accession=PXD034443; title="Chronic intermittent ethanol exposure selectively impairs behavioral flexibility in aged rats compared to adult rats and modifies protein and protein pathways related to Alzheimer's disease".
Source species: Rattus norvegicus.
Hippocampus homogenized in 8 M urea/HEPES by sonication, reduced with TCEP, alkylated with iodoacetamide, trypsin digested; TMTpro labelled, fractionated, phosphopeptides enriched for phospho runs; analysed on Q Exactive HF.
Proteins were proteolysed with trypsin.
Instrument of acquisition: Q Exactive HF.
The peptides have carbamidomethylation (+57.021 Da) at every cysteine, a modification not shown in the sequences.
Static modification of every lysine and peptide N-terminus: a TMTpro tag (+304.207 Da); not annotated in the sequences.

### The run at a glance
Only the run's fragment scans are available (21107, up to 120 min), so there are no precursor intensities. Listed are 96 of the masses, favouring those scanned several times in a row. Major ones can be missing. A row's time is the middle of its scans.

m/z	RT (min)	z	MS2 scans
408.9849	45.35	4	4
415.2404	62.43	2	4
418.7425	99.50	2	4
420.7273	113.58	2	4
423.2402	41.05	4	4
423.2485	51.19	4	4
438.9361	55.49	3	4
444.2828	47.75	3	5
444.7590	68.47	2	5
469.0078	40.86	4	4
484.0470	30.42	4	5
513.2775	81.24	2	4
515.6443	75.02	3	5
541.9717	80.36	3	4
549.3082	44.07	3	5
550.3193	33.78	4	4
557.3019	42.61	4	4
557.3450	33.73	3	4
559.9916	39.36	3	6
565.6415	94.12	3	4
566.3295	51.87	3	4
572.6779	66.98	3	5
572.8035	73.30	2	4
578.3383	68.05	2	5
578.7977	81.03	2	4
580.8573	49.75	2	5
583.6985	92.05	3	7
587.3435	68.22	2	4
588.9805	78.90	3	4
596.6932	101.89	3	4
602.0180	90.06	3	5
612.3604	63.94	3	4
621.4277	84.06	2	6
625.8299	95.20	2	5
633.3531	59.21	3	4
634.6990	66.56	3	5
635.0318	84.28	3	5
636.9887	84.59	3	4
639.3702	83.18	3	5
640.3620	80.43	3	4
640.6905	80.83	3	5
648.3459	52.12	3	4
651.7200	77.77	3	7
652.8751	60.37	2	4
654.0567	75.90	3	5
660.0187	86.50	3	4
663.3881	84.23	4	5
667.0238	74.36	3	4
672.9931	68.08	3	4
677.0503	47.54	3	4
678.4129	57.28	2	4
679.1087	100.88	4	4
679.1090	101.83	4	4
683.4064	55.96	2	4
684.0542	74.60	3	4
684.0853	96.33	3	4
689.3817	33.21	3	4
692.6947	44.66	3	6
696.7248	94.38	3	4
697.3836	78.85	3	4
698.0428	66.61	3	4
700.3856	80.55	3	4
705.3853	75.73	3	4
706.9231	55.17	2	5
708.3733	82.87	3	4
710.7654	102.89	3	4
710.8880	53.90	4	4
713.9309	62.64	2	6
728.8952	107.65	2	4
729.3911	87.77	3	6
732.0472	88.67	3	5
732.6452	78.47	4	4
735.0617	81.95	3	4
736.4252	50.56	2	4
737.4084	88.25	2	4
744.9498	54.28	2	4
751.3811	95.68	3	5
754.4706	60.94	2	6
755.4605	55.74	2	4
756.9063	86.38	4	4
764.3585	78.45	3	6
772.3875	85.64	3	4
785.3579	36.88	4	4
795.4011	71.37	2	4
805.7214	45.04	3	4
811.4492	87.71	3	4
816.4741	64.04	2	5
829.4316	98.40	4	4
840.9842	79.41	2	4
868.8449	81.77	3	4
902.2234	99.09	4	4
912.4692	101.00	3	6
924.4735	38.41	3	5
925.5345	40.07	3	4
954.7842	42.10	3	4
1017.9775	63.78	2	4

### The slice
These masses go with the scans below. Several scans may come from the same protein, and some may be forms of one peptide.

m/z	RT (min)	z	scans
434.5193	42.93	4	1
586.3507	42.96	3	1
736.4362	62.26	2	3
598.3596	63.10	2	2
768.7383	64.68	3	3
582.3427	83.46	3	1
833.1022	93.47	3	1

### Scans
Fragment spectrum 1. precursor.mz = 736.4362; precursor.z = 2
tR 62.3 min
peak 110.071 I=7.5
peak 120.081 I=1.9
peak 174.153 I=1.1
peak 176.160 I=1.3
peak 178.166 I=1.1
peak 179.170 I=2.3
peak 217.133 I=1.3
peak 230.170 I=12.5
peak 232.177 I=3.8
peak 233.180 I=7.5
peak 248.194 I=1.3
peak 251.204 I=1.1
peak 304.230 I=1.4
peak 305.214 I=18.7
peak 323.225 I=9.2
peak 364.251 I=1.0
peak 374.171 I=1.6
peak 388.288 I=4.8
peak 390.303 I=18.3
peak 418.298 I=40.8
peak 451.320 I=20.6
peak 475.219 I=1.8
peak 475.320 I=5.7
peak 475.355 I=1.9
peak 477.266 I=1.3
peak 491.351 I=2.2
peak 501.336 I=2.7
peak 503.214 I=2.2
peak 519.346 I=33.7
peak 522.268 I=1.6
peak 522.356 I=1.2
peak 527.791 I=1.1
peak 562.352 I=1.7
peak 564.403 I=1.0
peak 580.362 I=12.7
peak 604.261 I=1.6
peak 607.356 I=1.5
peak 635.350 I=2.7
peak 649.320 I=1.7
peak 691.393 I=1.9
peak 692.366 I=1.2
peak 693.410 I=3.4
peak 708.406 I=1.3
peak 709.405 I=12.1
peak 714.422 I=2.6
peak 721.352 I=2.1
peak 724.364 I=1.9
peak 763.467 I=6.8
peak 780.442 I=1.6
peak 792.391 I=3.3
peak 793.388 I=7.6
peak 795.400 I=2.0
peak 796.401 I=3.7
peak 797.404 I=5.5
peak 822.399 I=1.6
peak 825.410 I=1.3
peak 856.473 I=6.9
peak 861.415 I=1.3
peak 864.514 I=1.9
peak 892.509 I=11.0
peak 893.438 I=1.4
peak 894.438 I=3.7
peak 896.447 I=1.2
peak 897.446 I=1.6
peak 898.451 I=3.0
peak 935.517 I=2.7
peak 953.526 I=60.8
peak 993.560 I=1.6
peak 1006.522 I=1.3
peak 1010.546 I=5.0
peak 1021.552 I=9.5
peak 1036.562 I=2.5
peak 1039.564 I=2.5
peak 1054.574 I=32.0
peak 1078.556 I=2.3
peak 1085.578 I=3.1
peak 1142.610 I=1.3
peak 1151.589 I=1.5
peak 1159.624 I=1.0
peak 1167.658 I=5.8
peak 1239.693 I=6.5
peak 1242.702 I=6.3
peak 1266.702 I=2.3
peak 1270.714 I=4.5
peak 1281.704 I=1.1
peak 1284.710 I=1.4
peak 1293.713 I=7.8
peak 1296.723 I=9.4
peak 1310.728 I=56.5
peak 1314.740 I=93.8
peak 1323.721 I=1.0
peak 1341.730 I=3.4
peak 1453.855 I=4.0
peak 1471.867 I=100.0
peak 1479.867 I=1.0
Top candidate: ITPFEEK
P(correct): 0.99
Source protein: Malate dehydrogenase, mitochondrial (Mdh2, P04636)
Peak identities:
m/z 120.081: immonium F
m/z 305.214: cleaved tag
m/z 374.171: int(PFE)
m/z 390.303: a1
m/z 418.298: b1
m/z 451.320: y1
m/z 475.219: int(TPFE)
m/z 477.266: y5^2
m/z 491.351: a2
m/z 501.336: b2-18
m/z 503.214: int(PFEE)
m/z 519.346: b2
m/z 527.791: y6^2
m/z 562.352: y2-18
m/z 580.362: y2
m/z 691.393: y3-18
m/z 709.405: y3
m/z 763.467: b4
m/z 856.473: y4
m/z 864.514: a5
m/z 892.509: b5
m/z 935.517: y5-18
m/z 953.526: y5
m/z 993.560: a6
m/z 1021.552: b6
m/z 1036.562: y6-18
m/z 1054.574: y6
m/z 1471.867: precursor

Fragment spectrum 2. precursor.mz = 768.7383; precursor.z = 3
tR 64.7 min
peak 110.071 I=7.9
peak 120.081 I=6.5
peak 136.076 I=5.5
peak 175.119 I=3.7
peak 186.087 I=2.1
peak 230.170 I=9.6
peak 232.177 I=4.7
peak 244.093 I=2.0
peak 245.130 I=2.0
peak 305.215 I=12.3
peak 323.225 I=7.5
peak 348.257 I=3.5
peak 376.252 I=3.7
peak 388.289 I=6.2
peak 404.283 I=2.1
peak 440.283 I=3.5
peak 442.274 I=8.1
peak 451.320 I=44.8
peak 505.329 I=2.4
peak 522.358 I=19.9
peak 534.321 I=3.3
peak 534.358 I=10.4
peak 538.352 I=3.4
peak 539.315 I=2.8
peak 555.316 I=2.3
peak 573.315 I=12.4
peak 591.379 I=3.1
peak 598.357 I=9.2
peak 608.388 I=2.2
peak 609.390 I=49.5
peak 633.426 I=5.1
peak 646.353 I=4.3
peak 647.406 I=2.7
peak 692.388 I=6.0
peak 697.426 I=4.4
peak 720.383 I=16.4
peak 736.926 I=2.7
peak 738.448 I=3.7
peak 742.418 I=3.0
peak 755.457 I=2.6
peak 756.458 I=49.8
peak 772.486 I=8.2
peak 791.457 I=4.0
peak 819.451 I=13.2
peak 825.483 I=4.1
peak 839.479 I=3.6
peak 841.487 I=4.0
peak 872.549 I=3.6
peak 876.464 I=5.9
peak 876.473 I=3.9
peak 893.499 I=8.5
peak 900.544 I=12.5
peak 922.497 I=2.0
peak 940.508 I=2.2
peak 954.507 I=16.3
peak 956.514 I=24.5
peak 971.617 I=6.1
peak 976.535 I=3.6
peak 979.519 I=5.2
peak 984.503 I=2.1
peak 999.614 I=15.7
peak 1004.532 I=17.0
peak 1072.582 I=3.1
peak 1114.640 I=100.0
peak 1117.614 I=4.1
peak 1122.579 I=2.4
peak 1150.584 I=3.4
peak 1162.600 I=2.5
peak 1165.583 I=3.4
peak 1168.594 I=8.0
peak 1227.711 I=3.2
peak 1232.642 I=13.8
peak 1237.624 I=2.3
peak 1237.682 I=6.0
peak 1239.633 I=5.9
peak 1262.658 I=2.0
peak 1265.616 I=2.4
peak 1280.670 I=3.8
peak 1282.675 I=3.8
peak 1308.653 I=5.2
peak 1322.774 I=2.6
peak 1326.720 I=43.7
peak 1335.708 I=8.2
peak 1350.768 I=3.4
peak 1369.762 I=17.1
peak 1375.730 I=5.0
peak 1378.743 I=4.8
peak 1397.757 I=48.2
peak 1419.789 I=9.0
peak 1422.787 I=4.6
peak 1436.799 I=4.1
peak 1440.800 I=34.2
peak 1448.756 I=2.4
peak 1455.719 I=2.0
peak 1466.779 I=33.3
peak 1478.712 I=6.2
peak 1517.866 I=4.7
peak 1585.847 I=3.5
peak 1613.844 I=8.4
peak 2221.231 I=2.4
Top candidate: HMFVGQIDMDQVM(ox)K as its M+1 isotope
P(correct): 0.90
Source protein: Phospholipase ABHD3 (Abhd3, D4A3D4)
Peak identities:
m/z 110.071: immonium H
m/z 120.081: immonium F
m/z 305.215: cleaved tag
m/z 442.274: b1
m/z 451.320: y1
m/z 534.358: y2-64
m/z 573.315: b2
m/z 598.357: y2
m/z 633.426: y3-64
m/z 692.388: a3
m/z 697.426: y3
m/z 720.383: b3
m/z 791.457: a4
m/z 819.451: b4
m/z 825.483: y4
m/z 876.473: b5
m/z 922.497: y5-18
m/z 940.508: y5
m/z 976.535: a6
m/z 1004.532: b6
m/z 1117.614: b7
m/z 1122.579: y7-64
m/z 1232.642: b8
m/z 1478.712: b10

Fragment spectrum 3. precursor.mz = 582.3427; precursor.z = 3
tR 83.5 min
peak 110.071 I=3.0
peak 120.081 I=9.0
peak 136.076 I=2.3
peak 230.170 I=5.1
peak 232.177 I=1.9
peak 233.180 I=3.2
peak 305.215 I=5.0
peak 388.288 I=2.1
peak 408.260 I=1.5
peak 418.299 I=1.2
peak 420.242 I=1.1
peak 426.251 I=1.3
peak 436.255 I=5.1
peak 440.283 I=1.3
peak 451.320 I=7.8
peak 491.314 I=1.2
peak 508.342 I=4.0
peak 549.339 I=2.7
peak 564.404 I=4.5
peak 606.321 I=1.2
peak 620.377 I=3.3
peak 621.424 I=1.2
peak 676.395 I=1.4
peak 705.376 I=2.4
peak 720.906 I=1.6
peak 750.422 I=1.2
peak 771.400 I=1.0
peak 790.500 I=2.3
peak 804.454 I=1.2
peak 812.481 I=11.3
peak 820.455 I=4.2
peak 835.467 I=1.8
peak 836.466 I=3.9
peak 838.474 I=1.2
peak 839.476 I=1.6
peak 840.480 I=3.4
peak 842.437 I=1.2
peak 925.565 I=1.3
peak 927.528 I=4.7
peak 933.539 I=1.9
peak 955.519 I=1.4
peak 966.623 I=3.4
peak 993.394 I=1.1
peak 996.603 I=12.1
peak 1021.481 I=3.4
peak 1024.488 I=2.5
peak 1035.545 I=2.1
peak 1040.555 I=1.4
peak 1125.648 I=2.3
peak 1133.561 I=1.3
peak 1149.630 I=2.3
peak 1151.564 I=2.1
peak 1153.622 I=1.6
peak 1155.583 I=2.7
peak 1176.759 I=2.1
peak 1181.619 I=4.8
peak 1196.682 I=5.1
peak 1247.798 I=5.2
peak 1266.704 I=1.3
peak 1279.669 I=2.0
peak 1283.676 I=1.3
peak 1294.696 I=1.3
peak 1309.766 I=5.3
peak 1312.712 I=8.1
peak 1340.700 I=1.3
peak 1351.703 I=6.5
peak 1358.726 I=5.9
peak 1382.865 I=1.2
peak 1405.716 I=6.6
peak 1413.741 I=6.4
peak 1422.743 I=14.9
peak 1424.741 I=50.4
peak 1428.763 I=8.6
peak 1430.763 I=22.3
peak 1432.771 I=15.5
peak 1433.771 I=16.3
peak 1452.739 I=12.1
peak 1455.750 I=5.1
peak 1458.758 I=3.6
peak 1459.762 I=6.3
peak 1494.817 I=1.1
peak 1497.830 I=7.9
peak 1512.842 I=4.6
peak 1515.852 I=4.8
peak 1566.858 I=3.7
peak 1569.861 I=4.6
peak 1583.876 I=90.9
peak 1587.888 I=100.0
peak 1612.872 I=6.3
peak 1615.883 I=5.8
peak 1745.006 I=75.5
Top candidate: MIAEAIPELK plus a sodium ion in place of a proton (+21.982 Da), site not determined
P(correct): 0.40
Source protein: Malate dehydrogenase, mitochondrial (Mdh2, P04636), if the peptide is right
Peak identities:
m/z 305.215: cleaved tag
m/z 408.260: a1
m/z 436.255: b1
m/z 451.320: y1
m/z 549.339: b2
m/z 564.404: y2
m/z 620.377: b3
m/z 771.400: b4
m/z 790.500: y4
m/z 842.437: b5
m/z 927.528: a6
m/z 955.519: b6
m/z 1125.648: y7
m/z 1153.622: a8
m/z 1181.619: b8
m/z 1196.682: y8
m/z 1266.704: a9
m/z 1294.696: b9
m/z 1309.766: y9
m/z 1745.006: precursor

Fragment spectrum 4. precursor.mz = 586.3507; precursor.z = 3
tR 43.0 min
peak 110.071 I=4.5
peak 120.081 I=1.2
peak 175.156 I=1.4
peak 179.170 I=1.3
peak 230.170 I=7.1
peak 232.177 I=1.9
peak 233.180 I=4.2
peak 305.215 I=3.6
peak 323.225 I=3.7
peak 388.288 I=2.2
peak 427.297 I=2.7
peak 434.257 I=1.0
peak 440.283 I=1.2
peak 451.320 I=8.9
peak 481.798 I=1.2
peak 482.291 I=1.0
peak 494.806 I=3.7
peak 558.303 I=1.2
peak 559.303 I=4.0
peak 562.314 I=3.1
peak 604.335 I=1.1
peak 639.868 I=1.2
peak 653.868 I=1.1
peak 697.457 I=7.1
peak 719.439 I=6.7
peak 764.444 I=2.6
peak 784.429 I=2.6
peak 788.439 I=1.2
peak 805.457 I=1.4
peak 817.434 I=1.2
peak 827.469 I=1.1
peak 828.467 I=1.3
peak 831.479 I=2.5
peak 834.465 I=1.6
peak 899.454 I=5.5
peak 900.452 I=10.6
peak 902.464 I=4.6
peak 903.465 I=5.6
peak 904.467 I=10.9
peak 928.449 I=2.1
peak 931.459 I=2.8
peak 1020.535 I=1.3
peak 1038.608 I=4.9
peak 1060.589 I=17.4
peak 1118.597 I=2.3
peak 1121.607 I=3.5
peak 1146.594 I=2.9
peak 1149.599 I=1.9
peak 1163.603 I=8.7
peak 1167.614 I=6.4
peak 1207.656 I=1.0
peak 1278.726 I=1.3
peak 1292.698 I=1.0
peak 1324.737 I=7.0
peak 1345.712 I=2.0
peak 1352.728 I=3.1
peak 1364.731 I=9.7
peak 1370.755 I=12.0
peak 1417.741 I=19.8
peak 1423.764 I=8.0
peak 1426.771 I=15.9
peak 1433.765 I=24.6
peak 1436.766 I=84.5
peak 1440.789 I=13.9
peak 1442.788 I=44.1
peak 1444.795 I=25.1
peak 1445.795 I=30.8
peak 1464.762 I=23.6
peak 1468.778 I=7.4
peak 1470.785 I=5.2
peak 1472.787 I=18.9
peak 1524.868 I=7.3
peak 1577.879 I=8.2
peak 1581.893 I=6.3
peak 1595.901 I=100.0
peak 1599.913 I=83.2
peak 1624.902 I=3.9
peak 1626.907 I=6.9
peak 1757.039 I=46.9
Top candidate: KGEDFVK and a sodium ion in place of a proton (+21.982 Da), position not fixed by the fragments
P(correct): 0.35
Source protein: Malate dehydrogenase, mitochondrial (Mdh2, P04636), if the peptide is right
Peak identities:
m/z 120.081: immonium F
m/z 305.215: cleaved tag
m/z 451.320: y1
m/z 604.335: b5^2
m/z 653.868: b6^2
m/z 697.457: y3
m/z 1020.535: y6
m/z 1060.589: b4
m/z 1207.656: b5
m/z 1757.039: precursor

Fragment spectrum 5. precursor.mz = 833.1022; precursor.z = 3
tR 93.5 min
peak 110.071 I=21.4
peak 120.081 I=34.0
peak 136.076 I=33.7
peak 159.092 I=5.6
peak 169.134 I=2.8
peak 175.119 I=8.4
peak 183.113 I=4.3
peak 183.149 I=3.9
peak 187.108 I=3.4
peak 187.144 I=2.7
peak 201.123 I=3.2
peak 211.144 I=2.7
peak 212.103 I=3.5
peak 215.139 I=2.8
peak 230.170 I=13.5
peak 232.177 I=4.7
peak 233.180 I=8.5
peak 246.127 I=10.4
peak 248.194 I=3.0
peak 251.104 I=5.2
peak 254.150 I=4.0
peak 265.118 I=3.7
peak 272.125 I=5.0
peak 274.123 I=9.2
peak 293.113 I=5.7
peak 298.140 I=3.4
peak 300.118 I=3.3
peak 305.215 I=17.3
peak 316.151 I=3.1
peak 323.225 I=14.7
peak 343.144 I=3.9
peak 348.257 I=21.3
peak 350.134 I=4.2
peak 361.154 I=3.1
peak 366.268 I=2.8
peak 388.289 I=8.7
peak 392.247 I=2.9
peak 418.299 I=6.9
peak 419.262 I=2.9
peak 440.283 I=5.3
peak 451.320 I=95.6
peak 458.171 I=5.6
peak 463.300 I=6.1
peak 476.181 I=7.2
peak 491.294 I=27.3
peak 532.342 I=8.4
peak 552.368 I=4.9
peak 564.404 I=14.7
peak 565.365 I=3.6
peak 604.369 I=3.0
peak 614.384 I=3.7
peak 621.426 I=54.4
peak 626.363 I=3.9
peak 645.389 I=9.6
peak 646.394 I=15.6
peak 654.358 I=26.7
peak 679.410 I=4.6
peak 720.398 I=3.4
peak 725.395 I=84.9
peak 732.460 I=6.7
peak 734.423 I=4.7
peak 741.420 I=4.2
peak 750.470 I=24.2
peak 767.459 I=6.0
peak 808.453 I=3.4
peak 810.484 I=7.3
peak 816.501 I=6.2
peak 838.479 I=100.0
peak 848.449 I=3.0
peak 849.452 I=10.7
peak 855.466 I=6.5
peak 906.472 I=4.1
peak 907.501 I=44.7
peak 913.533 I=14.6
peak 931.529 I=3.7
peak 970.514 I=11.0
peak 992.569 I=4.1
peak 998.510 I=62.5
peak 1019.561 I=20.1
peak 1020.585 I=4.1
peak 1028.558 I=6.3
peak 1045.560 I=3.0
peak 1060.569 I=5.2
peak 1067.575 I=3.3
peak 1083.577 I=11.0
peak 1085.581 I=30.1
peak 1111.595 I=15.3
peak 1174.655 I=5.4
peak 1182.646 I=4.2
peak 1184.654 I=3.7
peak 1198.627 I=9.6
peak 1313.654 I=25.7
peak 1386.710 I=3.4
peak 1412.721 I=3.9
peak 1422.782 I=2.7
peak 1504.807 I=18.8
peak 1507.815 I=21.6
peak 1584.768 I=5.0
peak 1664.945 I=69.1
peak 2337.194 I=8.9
Top candidate: WYAICISDVGDYEGIK
P(correct): 0.99
Source protein: Regulator of microtubule dynamics protein 1 (Rmdn1, Q4G069)
Peak identities:
m/z 136.076: immonium Y
m/z 159.092: immonium W
m/z 183.113: int(IS-18)
m/z 201.123: int(IS)
m/z 246.127: int(IC-28)
m/z 265.118: int(YE-28)
m/z 272.125: int(DVG)
m/z 274.123: int(IC)
m/z 293.113: int(YE)
m/z 298.140: int(ISD-18)
m/z 305.215: cleaved tag
m/z 316.151: int(ISD)
m/z 343.144: int(CIS-18)
m/z 350.134: int(YEG)
m/z 361.154: int(CIS)
m/z 451.320: y1
m/z 463.300: a1
m/z 476.181: int(CISD)
m/z 491.294: b1
m/z 564.404: y2
m/z 621.426: y3
m/z 626.363: a2
m/z 654.358: b2
m/z 725.395: b3
m/z 732.460: y4-18
m/z 750.470: y4
m/z 810.484: a4
m/z 838.479: b4
m/z 913.533: y5
m/z 970.514: a5
m/z 998.510: b5
m/z 1028.558: y6
m/z 1067.575: y7-18
m/z 1085.581: y7
m/z 1111.595: b6
m/z 1184.654: y8
m/z 1198.627: b7
m/z 1313.654: b8
m/z 1386.710: y10
m/z 1412.721: b9
m/z 1584.768: b11

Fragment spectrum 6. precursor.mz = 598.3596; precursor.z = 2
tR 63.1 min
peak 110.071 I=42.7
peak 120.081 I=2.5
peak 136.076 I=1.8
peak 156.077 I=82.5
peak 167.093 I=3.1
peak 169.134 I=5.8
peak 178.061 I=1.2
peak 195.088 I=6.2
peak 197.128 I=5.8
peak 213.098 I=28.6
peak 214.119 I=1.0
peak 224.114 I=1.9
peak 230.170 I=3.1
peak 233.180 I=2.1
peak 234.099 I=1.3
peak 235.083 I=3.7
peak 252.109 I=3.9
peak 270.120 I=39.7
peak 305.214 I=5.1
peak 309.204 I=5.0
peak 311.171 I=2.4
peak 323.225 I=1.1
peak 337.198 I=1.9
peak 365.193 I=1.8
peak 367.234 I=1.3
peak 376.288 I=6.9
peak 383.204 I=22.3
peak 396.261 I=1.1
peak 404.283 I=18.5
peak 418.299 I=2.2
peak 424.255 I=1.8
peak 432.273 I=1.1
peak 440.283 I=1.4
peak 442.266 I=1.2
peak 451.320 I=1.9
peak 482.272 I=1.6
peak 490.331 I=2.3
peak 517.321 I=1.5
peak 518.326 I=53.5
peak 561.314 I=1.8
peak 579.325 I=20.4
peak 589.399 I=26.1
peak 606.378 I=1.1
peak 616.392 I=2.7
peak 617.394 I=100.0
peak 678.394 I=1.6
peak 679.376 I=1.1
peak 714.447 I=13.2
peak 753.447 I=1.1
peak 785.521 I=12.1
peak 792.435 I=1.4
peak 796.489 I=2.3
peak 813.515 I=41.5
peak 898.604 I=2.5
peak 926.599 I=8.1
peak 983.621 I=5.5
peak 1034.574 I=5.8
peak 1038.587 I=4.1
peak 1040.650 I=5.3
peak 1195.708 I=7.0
Top candidate: VNVPVIGGH
P(correct): 0.99
Source protein: Malate dehydrogenase, mitochondrial (Mdh2, P04636)
Peak identities:
m/z 110.071: immonium H
m/z 156.077: y1
m/z 169.134: int(VP-28)
m/z 195.088: y2-18
m/z 197.128: int(VP)
m/z 213.098: y2
m/z 214.119: int(NV)
m/z 252.109: y3-18
m/z 270.120: y3
m/z 305.214: cleaved tag
m/z 311.171: int(NVP)
m/z 365.193: y4-18
m/z 367.234: int(PVIG)
m/z 376.288: a1
m/z 383.204: y4
m/z 404.283: b1
m/z 424.255: int(PVIGG)
m/z 482.272: y5
m/z 490.331: a2
m/z 518.326: b2
m/z 579.325: y6
m/z 589.399: a3
m/z 617.394: b3
m/z 678.394: y7
m/z 714.447: b4
m/z 785.521: a5
m/z 792.435: y8
m/z 796.489: b5-17
m/z 813.515: b5
m/z 898.604: a6
m/z 926.599: b6
m/z 983.621: b7
m/z 1040.650: b8
m/z 1195.708: precursor

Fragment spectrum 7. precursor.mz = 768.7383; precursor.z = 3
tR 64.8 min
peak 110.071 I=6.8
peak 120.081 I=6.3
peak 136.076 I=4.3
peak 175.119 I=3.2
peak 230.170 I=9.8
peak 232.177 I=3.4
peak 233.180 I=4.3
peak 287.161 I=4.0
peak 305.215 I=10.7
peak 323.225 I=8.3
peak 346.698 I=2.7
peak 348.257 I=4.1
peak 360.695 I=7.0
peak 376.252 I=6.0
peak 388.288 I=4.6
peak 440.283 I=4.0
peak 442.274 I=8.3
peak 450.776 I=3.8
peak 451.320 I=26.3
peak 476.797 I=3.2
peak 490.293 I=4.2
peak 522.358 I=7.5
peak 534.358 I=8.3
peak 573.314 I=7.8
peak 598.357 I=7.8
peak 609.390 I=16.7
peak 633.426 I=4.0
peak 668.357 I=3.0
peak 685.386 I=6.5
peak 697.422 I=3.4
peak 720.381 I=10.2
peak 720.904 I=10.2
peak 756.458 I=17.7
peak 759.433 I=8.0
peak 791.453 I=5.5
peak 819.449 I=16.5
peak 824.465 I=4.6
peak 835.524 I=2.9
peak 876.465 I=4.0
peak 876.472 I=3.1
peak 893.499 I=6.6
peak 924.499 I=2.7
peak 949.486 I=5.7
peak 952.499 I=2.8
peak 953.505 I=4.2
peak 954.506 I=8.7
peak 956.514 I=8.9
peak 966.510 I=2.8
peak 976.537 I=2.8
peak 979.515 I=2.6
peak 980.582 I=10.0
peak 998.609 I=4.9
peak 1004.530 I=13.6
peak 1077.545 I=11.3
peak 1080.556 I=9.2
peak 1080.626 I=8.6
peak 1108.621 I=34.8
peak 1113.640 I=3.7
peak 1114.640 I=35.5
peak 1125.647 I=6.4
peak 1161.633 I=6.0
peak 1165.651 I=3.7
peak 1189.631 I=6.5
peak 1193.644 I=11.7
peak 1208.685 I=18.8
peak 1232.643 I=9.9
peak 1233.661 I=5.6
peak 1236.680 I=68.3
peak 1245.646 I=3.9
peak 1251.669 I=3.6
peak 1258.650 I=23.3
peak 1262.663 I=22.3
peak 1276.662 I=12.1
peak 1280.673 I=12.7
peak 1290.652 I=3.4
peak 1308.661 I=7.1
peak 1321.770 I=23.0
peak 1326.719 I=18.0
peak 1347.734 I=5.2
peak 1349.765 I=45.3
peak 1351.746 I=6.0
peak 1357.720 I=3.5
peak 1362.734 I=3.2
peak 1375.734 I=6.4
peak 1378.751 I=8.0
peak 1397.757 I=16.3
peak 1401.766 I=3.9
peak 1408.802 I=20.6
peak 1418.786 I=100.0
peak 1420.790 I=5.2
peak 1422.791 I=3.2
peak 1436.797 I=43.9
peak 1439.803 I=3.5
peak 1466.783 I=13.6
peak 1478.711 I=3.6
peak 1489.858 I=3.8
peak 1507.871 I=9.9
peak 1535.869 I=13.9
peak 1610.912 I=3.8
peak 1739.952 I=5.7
Top candidate: HMFVGQIDMDQVM(ox)K as its M+1 isotope
P(correct): 0.85
Source protein: Phospholipase ABHD3 (Abhd3, D4A3D4)
Peak identities:
m/z 110.071: immonium H
m/z 120.081: immonium F
m/z 287.161: b2^2
m/z 305.215: cleaved tag
m/z 360.695: b3^2
m/z 442.274: b1
m/z 451.320: y1
m/z 534.358: y2-64
m/z 573.314: b2
m/z 598.357: y2
m/z 633.426: y3-64
m/z 697.422: y3
m/z 720.381: b3
m/z 791.453: a4
m/z 819.449: b4
m/z 876.472: b5
m/z 976.537: a6
m/z 1004.530: b6
m/z 1232.643: b8
m/z 1478.711: b10

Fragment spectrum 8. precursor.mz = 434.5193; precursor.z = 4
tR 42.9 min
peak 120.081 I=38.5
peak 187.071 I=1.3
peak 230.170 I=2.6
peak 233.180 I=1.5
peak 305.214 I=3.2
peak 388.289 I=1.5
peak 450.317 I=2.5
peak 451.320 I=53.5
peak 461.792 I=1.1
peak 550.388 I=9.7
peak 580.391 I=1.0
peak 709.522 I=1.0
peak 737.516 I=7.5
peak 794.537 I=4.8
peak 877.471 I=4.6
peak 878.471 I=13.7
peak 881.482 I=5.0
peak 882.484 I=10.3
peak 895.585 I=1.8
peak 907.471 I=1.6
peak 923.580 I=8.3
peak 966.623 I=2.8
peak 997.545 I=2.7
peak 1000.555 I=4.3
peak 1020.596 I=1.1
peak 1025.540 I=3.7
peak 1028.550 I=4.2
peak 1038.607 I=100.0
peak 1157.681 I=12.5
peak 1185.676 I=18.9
Top candidate: KGEDFVK
P(correct): 0.99
Source protein: Malate dehydrogenase, mitochondrial (Mdh2, P04636)
Peak identities:
m/z 120.081: immonium F
m/z 187.071: int(GE)
m/z 305.214: cleaved tag
m/z 451.320: y1
m/z 550.388: y2
m/z 709.522: a1
m/z 737.516: b1
m/z 794.537: b2
m/z 895.585: a3
m/z 923.580: b3
m/z 1020.596: b4-18
m/z 1038.607: b4
m/z 1157.681: a5
m/z 1185.676: b5

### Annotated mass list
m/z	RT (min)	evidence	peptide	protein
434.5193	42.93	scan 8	KGEDFVK	Mdh2
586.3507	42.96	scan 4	KGEDFVK and a sodium ion in place of a proton (+21.982 Da), position not fixed by the fragments (only a guess)	Mdh2, if the peptide is right
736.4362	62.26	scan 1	ITPFEEK	Mdh2
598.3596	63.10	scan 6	VNVPVIGGH	Mdh2
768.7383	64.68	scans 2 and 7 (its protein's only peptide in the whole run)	HMFVGQIDMDQVM(ox)K as its M+1 isotope	Abhd3 (rests on one peptide)
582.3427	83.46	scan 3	MIAEAIPELK plus a sodium ion in place of a proton (+21.982 Da), site not determined (only a guess)	Mdh2, if the peptide is right
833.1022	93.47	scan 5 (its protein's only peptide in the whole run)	WYAICISDVGDYEGIK	Rmdn1 (rests on one peptide)

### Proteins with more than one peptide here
- Scans 1, 6 and 8: 3 peptides of Malate dehydrogenase, mitochondrial (Mdh2, P04636). These scans cover residues 192-200, 308-314 and 329-335 of its 338 residues. Scans 3 and 4 may belong here too.